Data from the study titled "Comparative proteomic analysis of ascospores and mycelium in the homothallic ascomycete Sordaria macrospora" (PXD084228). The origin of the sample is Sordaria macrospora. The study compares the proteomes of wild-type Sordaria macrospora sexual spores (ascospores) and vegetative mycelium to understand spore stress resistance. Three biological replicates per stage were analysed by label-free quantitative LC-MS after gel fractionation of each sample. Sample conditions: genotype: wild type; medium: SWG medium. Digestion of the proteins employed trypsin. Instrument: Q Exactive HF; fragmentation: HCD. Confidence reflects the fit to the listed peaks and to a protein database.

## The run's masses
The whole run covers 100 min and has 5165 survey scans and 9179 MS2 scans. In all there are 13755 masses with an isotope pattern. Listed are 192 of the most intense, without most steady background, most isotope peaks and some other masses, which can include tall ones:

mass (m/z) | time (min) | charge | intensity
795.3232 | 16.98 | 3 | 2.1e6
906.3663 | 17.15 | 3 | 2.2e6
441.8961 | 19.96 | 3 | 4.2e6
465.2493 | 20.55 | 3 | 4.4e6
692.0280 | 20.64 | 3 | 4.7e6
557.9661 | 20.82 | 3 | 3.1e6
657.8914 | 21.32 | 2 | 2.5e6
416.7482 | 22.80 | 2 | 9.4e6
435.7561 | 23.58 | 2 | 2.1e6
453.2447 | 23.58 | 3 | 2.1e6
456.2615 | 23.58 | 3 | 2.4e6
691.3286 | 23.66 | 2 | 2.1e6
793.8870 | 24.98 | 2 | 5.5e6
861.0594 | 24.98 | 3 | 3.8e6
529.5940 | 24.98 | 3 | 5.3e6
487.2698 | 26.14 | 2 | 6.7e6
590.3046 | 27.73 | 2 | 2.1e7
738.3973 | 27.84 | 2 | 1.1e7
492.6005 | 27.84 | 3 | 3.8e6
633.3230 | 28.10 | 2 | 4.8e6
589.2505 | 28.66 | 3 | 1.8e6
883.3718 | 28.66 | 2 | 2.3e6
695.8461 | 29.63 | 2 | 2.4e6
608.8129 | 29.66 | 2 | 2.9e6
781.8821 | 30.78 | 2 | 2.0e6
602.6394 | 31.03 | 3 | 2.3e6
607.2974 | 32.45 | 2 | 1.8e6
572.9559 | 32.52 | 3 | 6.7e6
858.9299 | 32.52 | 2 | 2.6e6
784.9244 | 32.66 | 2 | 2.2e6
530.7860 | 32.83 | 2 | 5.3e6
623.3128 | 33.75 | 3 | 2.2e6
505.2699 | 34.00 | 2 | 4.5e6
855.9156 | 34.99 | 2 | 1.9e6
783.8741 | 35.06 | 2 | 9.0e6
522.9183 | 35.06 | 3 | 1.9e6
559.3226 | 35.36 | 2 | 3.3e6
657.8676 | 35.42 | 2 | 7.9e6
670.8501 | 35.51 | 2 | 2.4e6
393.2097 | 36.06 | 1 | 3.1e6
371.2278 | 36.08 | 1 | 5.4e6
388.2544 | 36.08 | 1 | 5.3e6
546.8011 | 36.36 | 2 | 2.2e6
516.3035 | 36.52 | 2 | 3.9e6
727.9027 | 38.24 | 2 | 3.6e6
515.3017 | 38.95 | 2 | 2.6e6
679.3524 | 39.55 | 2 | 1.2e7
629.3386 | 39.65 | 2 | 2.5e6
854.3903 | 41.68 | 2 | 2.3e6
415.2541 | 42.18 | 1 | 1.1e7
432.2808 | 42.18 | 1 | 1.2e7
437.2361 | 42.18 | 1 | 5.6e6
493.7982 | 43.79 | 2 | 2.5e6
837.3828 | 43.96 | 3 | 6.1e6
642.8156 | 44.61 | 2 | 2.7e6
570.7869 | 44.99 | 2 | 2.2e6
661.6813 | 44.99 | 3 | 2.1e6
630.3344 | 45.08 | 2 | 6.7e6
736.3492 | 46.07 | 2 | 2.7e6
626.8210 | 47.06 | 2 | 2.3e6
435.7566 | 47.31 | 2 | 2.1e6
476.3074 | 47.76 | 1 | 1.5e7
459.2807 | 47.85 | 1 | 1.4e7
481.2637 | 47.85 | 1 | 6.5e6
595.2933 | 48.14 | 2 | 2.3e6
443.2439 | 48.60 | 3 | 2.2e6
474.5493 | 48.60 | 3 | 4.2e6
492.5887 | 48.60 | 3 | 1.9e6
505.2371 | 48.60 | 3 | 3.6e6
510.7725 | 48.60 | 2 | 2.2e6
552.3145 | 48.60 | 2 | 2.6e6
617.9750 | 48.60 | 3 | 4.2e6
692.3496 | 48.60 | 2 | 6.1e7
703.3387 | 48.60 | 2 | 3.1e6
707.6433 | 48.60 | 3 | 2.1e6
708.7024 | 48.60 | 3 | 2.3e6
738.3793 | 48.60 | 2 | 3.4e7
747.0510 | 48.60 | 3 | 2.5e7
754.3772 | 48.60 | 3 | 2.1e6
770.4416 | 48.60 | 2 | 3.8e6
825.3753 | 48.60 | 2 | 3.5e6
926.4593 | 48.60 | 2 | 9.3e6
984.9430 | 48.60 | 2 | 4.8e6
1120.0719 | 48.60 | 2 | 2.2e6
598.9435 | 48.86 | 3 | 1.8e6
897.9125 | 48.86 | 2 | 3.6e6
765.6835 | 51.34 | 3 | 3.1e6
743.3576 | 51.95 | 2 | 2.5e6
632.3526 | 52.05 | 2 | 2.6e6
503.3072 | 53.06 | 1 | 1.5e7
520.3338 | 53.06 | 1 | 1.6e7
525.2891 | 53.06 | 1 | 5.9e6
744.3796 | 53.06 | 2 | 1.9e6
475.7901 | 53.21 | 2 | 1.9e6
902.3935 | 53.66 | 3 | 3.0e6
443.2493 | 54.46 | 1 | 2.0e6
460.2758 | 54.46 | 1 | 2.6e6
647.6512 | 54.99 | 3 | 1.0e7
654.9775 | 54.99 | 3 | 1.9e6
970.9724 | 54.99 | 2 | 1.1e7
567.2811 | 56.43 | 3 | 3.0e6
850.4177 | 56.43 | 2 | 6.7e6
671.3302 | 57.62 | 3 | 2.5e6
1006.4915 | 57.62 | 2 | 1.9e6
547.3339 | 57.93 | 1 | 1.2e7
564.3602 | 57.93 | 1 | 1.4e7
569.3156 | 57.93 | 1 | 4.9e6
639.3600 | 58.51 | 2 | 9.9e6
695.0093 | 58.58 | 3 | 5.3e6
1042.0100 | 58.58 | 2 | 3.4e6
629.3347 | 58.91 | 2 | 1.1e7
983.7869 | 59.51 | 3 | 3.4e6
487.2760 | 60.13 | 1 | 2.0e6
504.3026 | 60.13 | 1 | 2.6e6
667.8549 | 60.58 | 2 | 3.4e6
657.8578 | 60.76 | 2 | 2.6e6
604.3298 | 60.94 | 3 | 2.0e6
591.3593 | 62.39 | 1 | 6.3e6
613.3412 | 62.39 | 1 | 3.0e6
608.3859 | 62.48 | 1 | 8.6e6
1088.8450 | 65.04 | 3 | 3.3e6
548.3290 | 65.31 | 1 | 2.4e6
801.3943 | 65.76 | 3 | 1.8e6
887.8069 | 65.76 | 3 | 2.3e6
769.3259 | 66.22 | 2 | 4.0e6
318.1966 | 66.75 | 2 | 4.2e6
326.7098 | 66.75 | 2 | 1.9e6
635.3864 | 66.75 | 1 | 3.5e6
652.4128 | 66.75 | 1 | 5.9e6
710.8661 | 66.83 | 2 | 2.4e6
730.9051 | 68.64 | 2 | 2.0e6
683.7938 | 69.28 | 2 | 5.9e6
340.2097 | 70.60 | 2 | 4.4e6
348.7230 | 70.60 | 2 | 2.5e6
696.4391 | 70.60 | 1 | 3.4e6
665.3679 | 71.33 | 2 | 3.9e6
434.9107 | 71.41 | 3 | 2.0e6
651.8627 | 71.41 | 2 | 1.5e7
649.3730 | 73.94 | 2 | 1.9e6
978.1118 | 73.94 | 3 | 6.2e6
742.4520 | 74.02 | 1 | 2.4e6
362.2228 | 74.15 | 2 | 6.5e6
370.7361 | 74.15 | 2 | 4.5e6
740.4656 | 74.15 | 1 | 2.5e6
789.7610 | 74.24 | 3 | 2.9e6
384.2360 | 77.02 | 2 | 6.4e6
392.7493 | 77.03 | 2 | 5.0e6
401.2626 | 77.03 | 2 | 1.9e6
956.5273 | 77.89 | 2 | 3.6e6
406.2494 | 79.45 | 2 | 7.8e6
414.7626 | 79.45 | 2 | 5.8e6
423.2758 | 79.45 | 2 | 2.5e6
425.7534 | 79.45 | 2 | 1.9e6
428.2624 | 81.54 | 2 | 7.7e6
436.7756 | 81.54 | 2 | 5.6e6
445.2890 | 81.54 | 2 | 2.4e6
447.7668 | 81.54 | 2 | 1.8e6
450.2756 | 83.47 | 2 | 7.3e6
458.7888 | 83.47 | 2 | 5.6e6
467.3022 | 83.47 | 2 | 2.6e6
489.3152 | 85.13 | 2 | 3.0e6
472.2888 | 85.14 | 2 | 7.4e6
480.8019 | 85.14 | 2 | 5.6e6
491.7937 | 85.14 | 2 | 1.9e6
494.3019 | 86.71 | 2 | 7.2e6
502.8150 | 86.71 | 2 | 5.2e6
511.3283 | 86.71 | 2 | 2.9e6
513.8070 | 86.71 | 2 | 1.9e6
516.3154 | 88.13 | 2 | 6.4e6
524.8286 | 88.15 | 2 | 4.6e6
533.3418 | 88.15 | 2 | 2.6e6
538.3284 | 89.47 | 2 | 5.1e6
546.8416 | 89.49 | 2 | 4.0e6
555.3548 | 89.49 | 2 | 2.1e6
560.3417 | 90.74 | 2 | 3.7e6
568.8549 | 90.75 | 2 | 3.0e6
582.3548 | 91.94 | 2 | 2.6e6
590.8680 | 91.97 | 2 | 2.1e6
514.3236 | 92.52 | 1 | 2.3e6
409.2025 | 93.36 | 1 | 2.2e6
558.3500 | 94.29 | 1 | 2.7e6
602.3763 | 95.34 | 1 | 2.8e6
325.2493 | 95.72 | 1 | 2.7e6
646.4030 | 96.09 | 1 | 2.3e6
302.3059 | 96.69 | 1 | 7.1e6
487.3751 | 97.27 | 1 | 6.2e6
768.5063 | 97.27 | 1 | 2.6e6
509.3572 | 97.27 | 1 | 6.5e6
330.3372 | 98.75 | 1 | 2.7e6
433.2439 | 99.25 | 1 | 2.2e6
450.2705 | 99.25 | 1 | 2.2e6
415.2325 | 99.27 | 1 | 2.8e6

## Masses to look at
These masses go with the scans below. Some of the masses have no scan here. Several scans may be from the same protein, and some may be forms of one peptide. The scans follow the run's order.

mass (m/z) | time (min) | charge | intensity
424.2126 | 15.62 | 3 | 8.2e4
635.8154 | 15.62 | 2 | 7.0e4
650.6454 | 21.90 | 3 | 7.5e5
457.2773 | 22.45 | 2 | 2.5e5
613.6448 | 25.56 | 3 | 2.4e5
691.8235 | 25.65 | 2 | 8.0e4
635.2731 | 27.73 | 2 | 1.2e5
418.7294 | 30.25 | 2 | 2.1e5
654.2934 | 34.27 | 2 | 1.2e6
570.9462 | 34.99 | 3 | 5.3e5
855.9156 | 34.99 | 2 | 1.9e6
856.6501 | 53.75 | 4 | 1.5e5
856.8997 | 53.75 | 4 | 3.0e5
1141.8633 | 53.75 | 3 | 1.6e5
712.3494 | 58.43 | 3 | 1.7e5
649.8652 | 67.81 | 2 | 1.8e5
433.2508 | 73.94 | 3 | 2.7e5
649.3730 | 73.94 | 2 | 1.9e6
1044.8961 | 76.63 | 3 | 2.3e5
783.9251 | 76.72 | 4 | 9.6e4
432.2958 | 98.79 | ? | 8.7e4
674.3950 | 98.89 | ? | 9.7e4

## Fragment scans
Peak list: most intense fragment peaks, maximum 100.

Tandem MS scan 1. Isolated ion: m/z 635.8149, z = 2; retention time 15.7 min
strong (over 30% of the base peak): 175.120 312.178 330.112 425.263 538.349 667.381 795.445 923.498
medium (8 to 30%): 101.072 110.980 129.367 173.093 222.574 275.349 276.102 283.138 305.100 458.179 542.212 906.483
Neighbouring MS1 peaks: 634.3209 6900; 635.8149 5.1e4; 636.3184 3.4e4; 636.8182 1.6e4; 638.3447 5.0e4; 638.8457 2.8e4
Matched peaks: 101.072 is immonium Q, 173.093 is a2, 175.120 is y1, 276.102 is internal-M(+15.99)Q, 312.178 is y2, 330.112 is b3-H2O, 425.263 is y3, 458.179 is b4-H2O, 538.349 is y4, 667.381 is y5, 795.445 is y6, 906.483 is y7-NH3, 923.498 is y7
First choice: EAM(+15.99)QQEILHR
Confidence in the match: 0.99
Source protein: Clustered mitochondria protein homolog (CLU1, A0A8S8ZTN5)

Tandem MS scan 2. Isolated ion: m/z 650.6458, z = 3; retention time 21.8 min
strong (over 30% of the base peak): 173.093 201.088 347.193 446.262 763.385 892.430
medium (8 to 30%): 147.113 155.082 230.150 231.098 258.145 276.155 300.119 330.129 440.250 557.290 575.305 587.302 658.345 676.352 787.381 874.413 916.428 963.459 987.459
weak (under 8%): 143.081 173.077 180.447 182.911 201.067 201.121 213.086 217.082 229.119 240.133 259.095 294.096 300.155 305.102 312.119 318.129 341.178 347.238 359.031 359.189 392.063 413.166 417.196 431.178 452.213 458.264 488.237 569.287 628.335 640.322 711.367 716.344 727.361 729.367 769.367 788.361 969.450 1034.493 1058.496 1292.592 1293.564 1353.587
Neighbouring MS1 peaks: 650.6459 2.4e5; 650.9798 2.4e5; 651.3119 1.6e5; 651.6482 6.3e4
Matched peaks: 143.081 is internal-AA, 147.113 is y1, 173.093 is a2, 201.088 is b2, 213.086 is internal-ET-H2O, 217.082 is internal-ES, 229.119 is internal-VE, 230.150 is internal-TK, 231.098 is internal-ET, 258.145 is y2-H2O, 259.095 is internal-EE, 276.155 is y2, 300.119 is internal-EST-H2O, 300.155 is internal-EVA, 312.119 is b3-H2O, 318.129 is internal-EST, 330.129 is b3, 347.193 is y3, 413.166 is b4-H2O, 417.196 is internal-STEV, 431.178 is b4, 446.262 is y4, 458.264 is internal-ETKV, 488.237 is internal-EETK, 557.290 is y5-H2O, 575.305 is y5, 640.322 is b6-H2O, 658.345 is b6, 676.352 is y6, 763.385 is y7, 769.367 is b7-H2O, 787.381 is b7, 874.413 is y8-H2O, 892.430 is y8, 916.428 is b8, 963.459 is y9, 969.450 is b9-H2O, 987.459 is b9, 1034.493 is y10, 1058.496 is b10, 1292.592 is y12
First choice: AEETKVEEAAESTEVAEK
Confidence in the match: 0.99
Source protein: Clustered mitochondria protein homolog (CLU1, A0A8S8ZTN5)

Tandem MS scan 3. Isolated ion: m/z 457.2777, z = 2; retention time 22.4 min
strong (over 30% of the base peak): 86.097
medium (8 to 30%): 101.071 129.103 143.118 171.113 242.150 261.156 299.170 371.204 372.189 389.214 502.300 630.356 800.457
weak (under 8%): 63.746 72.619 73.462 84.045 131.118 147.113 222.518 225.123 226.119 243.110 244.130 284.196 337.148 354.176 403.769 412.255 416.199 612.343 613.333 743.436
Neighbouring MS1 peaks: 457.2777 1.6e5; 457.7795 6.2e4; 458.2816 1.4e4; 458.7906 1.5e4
Matched peaks: 84.045 is immonium Q-NH3, 86.097 is immonium L/I, 101.071 is immonium Q, 129.103 is y1-H2O, 143.118 is a2, 147.113 is y1, 171.113 is b2, 242.150 is internal-LQ, 243.110 is internal-QN, 244.130 is y2-NH3, 261.156 is y2, 284.196 is b3, 299.170 is internal-GLQ, 371.204 is y3-H2O, 372.189 is y3-NH3, 389.214 is y3, 412.255 is b4, 502.300 is y4, 613.333 is y5-NH3, 630.356 is y5, 743.436 is y6, 800.457 is y7
First choice: LGLQIQNK
Confidence in the match: 0.99
Source protein: Clustered mitochondria protein homolog (CLU1, A0A8S8ZTN5)

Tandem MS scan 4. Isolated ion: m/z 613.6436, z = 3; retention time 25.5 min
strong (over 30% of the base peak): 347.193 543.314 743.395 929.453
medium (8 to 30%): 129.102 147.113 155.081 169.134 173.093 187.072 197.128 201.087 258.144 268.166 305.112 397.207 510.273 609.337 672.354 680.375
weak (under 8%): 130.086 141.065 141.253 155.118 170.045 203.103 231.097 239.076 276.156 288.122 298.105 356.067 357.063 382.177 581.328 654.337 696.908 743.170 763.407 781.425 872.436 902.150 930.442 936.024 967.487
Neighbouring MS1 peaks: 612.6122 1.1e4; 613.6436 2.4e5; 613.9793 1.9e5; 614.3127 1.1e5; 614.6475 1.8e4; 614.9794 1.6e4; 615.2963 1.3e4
Matched peaks: 129.102 is y1-H2O, 130.086 is y1-NH3, 147.113 is y1, 155.081 is internal-AT-H2O, 169.134 is internal-PV-CO, 173.093 is internal-AT, 187.072 is internal-EG, 197.128 is internal-PV, 201.087 is internal-EA, 203.103 is internal-TE-CO, 231.097 is internal-TE, 258.144 is y2-H2O, 268.166 is internal-PVA, 276.156 is y2, 347.193 is y3, 382.177 is internal-YAF, 397.207 is internal-AEPV, 510.273 is b4, 543.314 is y5, 609.337 is b5, 672.354 is y6, 680.375 is b6, 743.395 is y7, 763.407 is b7-H2O, 781.425 is b7, 872.436 is y8, 929.453 is y9, 967.487 is b9
First choice: KYAFVATEGEAEPVAEK
Confidence in the match: 0.99
Source protein: Clustered mitochondria protein homolog (CLU1, A0A8S8ZTN5)

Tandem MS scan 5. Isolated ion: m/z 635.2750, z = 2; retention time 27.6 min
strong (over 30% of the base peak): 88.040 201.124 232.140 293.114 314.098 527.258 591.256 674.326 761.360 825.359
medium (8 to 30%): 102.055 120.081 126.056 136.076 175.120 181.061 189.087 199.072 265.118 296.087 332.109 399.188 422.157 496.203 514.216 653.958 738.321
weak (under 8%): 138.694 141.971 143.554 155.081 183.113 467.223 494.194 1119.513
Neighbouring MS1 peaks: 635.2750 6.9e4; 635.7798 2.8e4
Matched peaks: 88.040 is immonium D, 102.055 is a1, 120.081 is immonium F, 175.120 is y1, 183.113 is internal-IS-H2O, 189.087 is a2, 199.072 is b2-H2O, 201.124 is internal-IS, 232.140 is y2, 314.098 is b3-H2O, 332.109 is b3, 494.194 is y4, 514.216 is b5-H2O, 527.258 is y5-CH4SO, 591.256 is y5, 674.326 is y6-CH4SO, 738.321 is y6, 761.360 is y7-CH4SO, 825.359 is y7
First choice: ESDISFPM(+15.99)DGR
Confidence in the match: 0.99
Source protein: Clustered mitochondria protein homolog (CLU1, A0A8S8ZTN5)

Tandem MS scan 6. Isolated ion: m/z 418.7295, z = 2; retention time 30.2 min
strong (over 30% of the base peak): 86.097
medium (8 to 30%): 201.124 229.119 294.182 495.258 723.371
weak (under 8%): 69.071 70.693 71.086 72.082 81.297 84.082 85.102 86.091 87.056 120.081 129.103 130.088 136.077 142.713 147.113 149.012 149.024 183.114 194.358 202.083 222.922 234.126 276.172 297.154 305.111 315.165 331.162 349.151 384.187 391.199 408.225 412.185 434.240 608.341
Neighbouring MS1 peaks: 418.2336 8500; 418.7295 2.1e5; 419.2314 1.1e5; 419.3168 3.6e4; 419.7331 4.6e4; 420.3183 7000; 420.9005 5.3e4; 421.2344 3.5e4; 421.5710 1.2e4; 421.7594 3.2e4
Matched peaks: 84.082 is immonium K-NH3, 86.097 is immonium L/I, 87.056 is immonium N, 120.081 is immonium F, 129.103 is y1-H2O, 130.088 is y1-NH3, 147.113 is y1, 201.124 is a2, 202.083 is internal-SN, 229.119 is b2, 276.172 is y2-H2O, 294.182 is y2, 297.154 is internal-ISN-H2O, 315.165 is internal-ISN, 349.151 is internal-SNF, 391.199 is y3-NH3, 408.225 is y3, 495.258 is y4, 608.341 is y5, 723.371 is y6
First choice: IDISNFK
Confidence in the match: 0.50
Not ruled out: LDISNFK, probability 0.50
The sequence fits with Ile and with Leu.
Source protein: Clustered mitochondria protein homolog (CLU1, A0A8S8ZTN5)

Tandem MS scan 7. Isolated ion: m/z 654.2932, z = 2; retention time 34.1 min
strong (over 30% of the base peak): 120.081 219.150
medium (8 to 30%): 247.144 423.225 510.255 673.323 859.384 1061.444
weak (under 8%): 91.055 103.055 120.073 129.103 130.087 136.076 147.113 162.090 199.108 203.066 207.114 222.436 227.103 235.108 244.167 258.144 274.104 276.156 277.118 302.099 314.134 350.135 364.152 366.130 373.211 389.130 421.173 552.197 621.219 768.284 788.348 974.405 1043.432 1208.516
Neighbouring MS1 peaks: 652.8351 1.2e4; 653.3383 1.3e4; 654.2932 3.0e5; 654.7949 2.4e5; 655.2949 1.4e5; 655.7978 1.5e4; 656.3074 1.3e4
Matched peaks: 120.081 is immonium F, 129.103 is y1-H2O, 130.087 is y1-NH3, 136.076 is immonium Y, 147.113 is y1, 203.066 is internal-SD, 207.114 is internal-FS-CO, 219.150 is a2, 235.108 is internal-FS, 247.144 is b2, 258.144 is y2-H2O, 274.104 is internal-SDA, 276.156 is y2, 277.118 is internal-FE, 302.099 is internal-DAD, 350.135 is internal-FSD, 364.152 is internal-SFE, 366.130 is internal-DYS, 389.130 is internal-SDAD, 421.173 is internal-FSDA, 423.225 is y3, 510.255 is y4, 673.323 is y5, 788.348 is y6, 859.384 is y7, 974.405 is y8, 1043.432 is y9-H2O, 1061.444 is y9, 1208.516 is y10
First choice: VFSDADYSFEK
Confidence in the match: 0.99
Source protein: Clustered mitochondria protein homolog (CLU1, A0A8S8ZTN5)

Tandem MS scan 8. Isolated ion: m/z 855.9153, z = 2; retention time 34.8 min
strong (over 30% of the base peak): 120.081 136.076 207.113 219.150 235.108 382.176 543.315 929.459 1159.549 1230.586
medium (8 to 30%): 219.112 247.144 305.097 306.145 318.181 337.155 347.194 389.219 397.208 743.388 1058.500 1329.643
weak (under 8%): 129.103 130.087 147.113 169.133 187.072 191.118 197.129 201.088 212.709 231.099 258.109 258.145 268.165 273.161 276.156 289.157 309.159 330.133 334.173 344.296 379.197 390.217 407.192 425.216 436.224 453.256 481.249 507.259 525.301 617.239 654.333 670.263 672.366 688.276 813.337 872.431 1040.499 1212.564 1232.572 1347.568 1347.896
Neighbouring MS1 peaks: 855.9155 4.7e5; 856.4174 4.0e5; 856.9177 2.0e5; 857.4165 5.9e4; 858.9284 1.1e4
Relative to scan 4, the neutral mass is about 128.09 Da lighter. Shared peaks include scan 4's y1, y2, y3, y5, y7, y8 and y9. Moved by the same mass: that scan's b4 to 382.176 (b3 here), b5 to 481.249 (b4 here).
Matched peaks: 120.081 is immonium F, 129.103 is y1-H2O, 130.087 is y1-NH3, 136.076 is immonium Y, 147.113 is y1, 169.133 is internal-PV-CO, 187.072 is internal-EG, 191.118 is internal-AF-CO, 197.129 is internal-PV, 201.088 is internal-EA, 207.113 is a2, 219.112 is internal-AF, 219.150 is internal-FV-CO, 231.099 is internal-TE, 235.108 is b2, 247.144 is internal-FV, 258.109 is internal-GEA, 258.145 is y2-H2O, 268.165 is internal-PVA, 276.156 is y2, 318.181 is internal-AFV, 347.194 is y3, 382.176 is b3, 389.219 is internal-AFVA, 397.208 is internal-AEPV, 481.249 is b4, 525.301 is y5-H2O, 543.315 is y5, 743.388 is y7, 872.431 is y8, 929.459 is y9, 1040.499 is y10-H2O, 1058.500 is y10, 1159.549 is y11, 1230.586 is y12, 1329.643 is y13
First choice: YAFVATEGEAEPVAEK
Confidence in the match: 0.99
Source protein: Clustered mitochondria protein homolog (CLU1, A0A8S8ZTN5)

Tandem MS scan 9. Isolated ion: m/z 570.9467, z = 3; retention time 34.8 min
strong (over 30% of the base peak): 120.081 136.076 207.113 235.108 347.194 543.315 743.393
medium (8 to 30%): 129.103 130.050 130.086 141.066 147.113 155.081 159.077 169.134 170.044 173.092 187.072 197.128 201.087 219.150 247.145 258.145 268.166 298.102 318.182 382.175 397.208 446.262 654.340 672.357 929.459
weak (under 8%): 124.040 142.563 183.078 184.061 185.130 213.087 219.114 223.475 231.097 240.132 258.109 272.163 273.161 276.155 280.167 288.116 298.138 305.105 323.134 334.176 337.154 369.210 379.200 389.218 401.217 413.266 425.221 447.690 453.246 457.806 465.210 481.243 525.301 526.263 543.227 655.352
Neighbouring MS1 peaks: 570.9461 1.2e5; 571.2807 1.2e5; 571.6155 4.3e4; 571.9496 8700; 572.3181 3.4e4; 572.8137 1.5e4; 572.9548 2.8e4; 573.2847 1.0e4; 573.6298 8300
The same neutral mass as scan 8, in a different charge state and at about the same time. The peaks in common include scan 8's b3, b4, y1, y2, y3, y5, y7 and y9.
Matched peaks: 120.081 is immonium F, 129.103 is y1-H2O, 130.086 is y1-NH3, 136.076 is immonium Y, 147.113 is y1, 155.081 is internal-AT-H2O, 159.077 is internal-EG-CO, 169.134 is internal-PV-CO, 173.092 is internal-AT, 183.078 is internal-EA-H2O, 187.072 is internal-EG, 197.128 is internal-PV, 201.087 is internal-EA, 207.113 is a2, 213.087 is internal-TE-H2O, 219.114 is internal-AF, 219.150 is internal-FV-CO, 231.097 is internal-TE, 235.108 is b2, 247.145 is internal-FV, 258.109 is internal-GEA, 258.145 is y2-H2O, 268.166 is internal-PVA, 272.163 is y5++, 276.155 is y2, 298.138 is internal-AEP, 318.182 is internal-AFV, 347.194 is y3, 382.175 is b3, 389.218 is internal-AFVA, 397.208 is internal-AEPV, 446.262 is y4, 481.243 is b4, 525.301 is y5-H2O, 543.315 is y5, 654.340 is y6-H2O, 672.357 is y6, 743.393 is y7, 929.459 is y9
First choice: YAFVATEGEAEPVAEK
Confidence in the match: 0.99
Source protein: Clustered mitochondria protein homolog (CLU1, A0A8S8ZTN5)

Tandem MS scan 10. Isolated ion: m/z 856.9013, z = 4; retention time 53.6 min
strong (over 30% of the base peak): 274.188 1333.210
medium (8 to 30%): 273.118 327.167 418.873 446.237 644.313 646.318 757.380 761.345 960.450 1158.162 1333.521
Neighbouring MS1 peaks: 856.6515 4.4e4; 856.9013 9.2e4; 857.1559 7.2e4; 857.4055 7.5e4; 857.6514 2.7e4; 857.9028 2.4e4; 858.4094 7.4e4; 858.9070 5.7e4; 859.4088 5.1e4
Matched peaks: 273.118 is internal-SGQ, 274.188 is y2, 327.167 is internal-PQT, 446.237 is b4, 646.318 is y5, 757.380 is b7, 761.345 is y6, 960.450 is y8
First choice: FALNPDVFSGQVPQTEEEKAEM(+15.99)AQDEQDVR picked at isotope +1
Confidence in the match: 0.55
Source protein: Clustered mitochondria protein homolog (CLU1, A0A8S8ZTN5), if the peptide is right

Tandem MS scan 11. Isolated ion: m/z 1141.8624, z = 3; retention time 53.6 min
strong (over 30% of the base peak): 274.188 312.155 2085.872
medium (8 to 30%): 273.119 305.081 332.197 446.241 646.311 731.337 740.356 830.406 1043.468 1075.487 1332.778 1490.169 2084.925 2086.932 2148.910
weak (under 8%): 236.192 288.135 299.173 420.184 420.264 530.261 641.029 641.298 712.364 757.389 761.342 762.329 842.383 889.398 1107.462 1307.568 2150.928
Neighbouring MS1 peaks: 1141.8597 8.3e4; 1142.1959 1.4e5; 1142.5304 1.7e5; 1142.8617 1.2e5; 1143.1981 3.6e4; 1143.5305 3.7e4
Matched peaks: 273.119 is internal-SGQ, 274.188 is y2, 299.173 is internal-ALN, 312.155 is internal-PDV, 332.197 is b3, 446.241 is b4, 641.298 is b6-NH3, 646.311 is y5, 740.356 is b7-NH3, 757.389 is b7, 761.342 is y6, 889.398 is y7, 1107.462 is y9, 1307.568 is y11, 2148.910 is y18
First choice: FALNPDVFSGQVPQTEEEKAEM(+15.99)AQDEQDVR
Confidence in the match: 0.90
Source protein: Clustered mitochondria protein homolog (CLU1, A0A8S8ZTN5)

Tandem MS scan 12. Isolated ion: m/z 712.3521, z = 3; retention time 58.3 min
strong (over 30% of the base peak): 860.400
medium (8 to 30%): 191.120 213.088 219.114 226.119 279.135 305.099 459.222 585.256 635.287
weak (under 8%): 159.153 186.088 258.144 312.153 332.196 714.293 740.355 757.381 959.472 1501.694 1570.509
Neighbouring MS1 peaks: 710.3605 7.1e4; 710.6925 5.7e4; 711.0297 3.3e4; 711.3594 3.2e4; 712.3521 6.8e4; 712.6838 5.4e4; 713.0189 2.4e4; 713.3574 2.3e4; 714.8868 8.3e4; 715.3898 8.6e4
Matched peaks: 186.088 is internal-GQ, 191.120 is a2, 213.088 is internal-PD, 219.114 is b2, 226.119 is internal-PQ, 258.144 is y2-H2O, 312.153 is internal-PDV, 332.196 is b3, 459.222 is internal-PDVF, 635.287 is y5, 714.293 is internal-PQTEEE, 740.355 is b7-NH3, 757.381 is b7, 860.400 is y7, 959.472 is y8
First choice: FALNPDVFSGQVPQTEEEK
Confidence in the match: 0.90
Source protein: Clustered mitochondria protein homolog (CLU1, A0A8S8ZTN5)

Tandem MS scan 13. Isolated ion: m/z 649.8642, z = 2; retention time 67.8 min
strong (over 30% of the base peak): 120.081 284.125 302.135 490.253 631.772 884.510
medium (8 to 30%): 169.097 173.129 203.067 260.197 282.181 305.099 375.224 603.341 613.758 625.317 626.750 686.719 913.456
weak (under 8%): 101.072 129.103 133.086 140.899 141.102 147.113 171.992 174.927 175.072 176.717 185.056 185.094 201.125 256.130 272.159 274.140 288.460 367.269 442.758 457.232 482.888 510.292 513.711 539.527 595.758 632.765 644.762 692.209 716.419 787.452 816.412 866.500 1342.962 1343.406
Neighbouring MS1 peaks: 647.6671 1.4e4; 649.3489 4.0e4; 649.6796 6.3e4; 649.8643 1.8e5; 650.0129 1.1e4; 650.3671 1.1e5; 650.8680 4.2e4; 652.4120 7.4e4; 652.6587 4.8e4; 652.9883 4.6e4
Matched peaks: 129.103 is y1-H2O, 141.102 is internal-PA-CO, 147.113 is y1, 169.097 is internal-PA, 175.072 is a2, 185.056 is b2-H2O, 203.067 is b2, 260.197 is y2, 274.140 is a3, 282.181 is internal-IPA, 284.125 is b3-H2O, 302.135 is b3, 375.224 is y3, 442.758 is y8++, 457.232 is internal-LLN(+0.98)D, 490.253 is y4, 510.292 is internal-PALLN(+0.98), 603.341 is y5, 625.317 is internal-PALLN(+0.98)D, 716.419 is y6, 787.452 is y7, 866.500 is y8-H2O, 884.510 is y8
First choice: DSVIPALLN(+0.98)DLK
Confidence in the match: 0.99
Source protein: Clustered mitochondria protein homolog (CLU1, A0A8S8ZTN5)

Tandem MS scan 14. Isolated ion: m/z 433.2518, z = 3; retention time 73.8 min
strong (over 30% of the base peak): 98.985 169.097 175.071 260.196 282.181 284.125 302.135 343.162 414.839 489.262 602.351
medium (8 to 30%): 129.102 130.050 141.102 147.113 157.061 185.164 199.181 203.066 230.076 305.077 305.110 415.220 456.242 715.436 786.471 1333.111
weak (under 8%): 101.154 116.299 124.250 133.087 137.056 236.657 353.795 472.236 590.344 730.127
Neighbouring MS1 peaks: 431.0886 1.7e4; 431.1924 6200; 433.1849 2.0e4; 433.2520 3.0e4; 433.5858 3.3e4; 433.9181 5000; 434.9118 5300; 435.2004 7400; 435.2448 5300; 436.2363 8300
Compared with scan 13, this peptide measures about 0.98 Da lighter. The peaks in common include that scan's b2, b3, y1 and y2. Shifted by that mass: scan 13's y4 to 489.262, y5 to 602.351, y6 to 715.436, y7 to 786.471.
Matched peaks: 129.102 is y1-H2O, 141.102 is internal-PA-CO, 147.113 is y1, 169.097 is internal-PA, 175.071 is a2, 203.066 is b2, 230.076 is internal-ND, 260.196 is y2, 282.181 is internal-IPA, 284.125 is b3-H2O, 302.135 is b3, 343.162 is internal-LND, 415.220 is b4, 456.242 is internal-LLND, 472.236 is y4-NH3, 489.262 is y4, 602.351 is y5, 715.436 is y6, 786.471 is y7
First choice: DSVIPALLNDLK
Confidence in the match: 0.99
Source protein: Clustered mitochondria protein homolog (CLU1, A0A8S8ZTN5)

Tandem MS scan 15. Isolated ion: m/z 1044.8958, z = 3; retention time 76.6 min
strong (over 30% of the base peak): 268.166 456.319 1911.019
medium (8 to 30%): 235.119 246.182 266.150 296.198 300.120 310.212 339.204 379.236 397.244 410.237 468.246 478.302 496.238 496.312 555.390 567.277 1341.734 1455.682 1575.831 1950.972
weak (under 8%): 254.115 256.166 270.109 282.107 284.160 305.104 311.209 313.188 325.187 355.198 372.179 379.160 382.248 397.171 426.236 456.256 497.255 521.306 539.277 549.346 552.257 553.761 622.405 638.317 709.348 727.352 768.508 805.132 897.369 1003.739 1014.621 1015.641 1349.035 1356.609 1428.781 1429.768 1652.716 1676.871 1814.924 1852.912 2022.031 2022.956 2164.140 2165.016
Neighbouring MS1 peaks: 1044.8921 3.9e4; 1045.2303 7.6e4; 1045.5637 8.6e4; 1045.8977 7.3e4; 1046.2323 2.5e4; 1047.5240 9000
Matched peaks: 235.119 is internal-PH, 246.182 is y2, 266.150 is internal-SPV-H2O, 268.166 is internal-PVA, 284.160 is internal-SPV, 296.198 is internal-PVV, 300.120 is b3-H2O, 310.212 is internal-VPI, 313.188 is internal-VNV, 339.204 is internal-PVAA, 355.198 is internal-SPVA, 397.171 is b4-H2O, 397.244 is internal-PVVT, 456.319 is y4, 496.238 is b5-H2O, 496.312 is internal-PVVTV, 555.390 is y5, 567.277 is b6-H2O, 638.317 is b7-H2O, 709.348 is b8-H2O, 727.352 is b8, 768.508 is y7, 1014.621 is y9, 1341.734 is y12, 1428.781 is y13, 1575.831 is y14, 1676.871 is y15, 1911.019 is y17
First choice: ETSPVAAAPVVTVPHTFSPDDFVNVVPIVK
Confidence in the match: 0.90
Source protein: Clustered mitochondria protein homolog (CLU1, A0A8S8ZTN5)

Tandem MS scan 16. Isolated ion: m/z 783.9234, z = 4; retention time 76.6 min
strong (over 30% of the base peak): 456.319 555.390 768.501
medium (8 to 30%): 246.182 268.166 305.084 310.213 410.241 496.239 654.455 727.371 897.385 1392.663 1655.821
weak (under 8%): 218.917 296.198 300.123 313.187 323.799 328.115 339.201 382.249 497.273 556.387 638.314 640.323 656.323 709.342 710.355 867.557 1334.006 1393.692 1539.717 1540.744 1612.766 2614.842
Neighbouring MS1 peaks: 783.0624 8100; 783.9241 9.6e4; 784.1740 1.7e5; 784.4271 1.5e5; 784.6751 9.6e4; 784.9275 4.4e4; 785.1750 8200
The same neutral mass as scan 15, in a different charge state and at about the same time. Recurring here: scan 15's y2, y4, y5 and y7.
Matched peaks: 246.182 is y2, 268.166 is internal-PVA, 296.198 is internal-PVV, 300.123 is b3-H2O, 310.213 is internal-VPI, 313.187 is internal-VNV, 328.115 is internal-PDD, 339.201 is internal-PVAA, 410.241 is internal-NVVP, 456.319 is y4, 496.239 is b5-H2O, 555.390 is y5, 638.314 is b7-H2O, 654.455 is y6, 656.323 is b7, 709.342 is b8-H2O, 727.371 is b8, 768.501 is y7, 867.557 is y8
First choice: ETSPVAAAPVVTVPHTFSPDDFVNVVPIVK
Confidence in the match: 0.90
Source protein: Clustered mitochondria protein homolog (CLU1, A0A8S8ZTN5)

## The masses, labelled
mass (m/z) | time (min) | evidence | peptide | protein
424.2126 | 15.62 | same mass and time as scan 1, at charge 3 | EAM(+15.99)QQEILHR | CLU1
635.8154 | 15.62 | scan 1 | EAM(+15.99)QQEILHR | CLU1
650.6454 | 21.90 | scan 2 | AEETKVEEAAESTEVAEK | CLU1
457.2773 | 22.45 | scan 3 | LGLQIQNK | CLU1
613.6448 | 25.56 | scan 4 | KYAFVATEGEAEPVAEK | CLU1
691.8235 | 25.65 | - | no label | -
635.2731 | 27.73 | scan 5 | ESDISFPM(+15.99)DGR | CLU1
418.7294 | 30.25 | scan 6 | IDISNFK (I or L uncertain) | CLU1
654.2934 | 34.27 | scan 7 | VFSDADYSFEK | CLU1
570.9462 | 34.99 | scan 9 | YAFVATEGEAEPVAEK | CLU1
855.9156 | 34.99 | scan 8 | YAFVATEGEAEPVAEK | CLU1
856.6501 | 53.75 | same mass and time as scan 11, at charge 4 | FALNPDVFSGQVPQTEEEKAEM(+15.99)AQDEQDVR | CLU1
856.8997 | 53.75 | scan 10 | FALNPDVFSGQVPQTEEEKAEM(+15.99)AQDEQDVR picked at isotope +1 (uncertain) | CLU1, if the peptide is right
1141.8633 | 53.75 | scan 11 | FALNPDVFSGQVPQTEEEKAEM(+15.99)AQDEQDVR | CLU1
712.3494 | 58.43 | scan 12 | FALNPDVFSGQVPQTEEEK | CLU1
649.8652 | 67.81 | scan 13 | DSVIPALLN(+0.98)DLK | CLU1
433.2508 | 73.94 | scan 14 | DSVIPALLNDLK | CLU1
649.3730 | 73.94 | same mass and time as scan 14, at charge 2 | DSVIPALLNDLK | CLU1
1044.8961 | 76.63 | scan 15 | ETSPVAAAPVVTVPHTFSPDDFVNVVPIVK | CLU1
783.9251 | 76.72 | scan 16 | ETSPVAAAPVVTVPHTFSPDDFVNVVPIVK | CLU1
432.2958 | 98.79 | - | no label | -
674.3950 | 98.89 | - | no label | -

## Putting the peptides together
- Scans 1, 2, 3, 4, 5, 6, 7, 8, 9, 11, 12, 13, 14, 15 and 16: 12 peptides of Clustered mitochondria protein homolog (CLU1, A0A8S8ZTN5). These scans cover residues 570-587, 600-636, 644-666, 757-767, 775-784, 810-834 and 858-887 of its 1199 residues. Scan 10 may belong here too.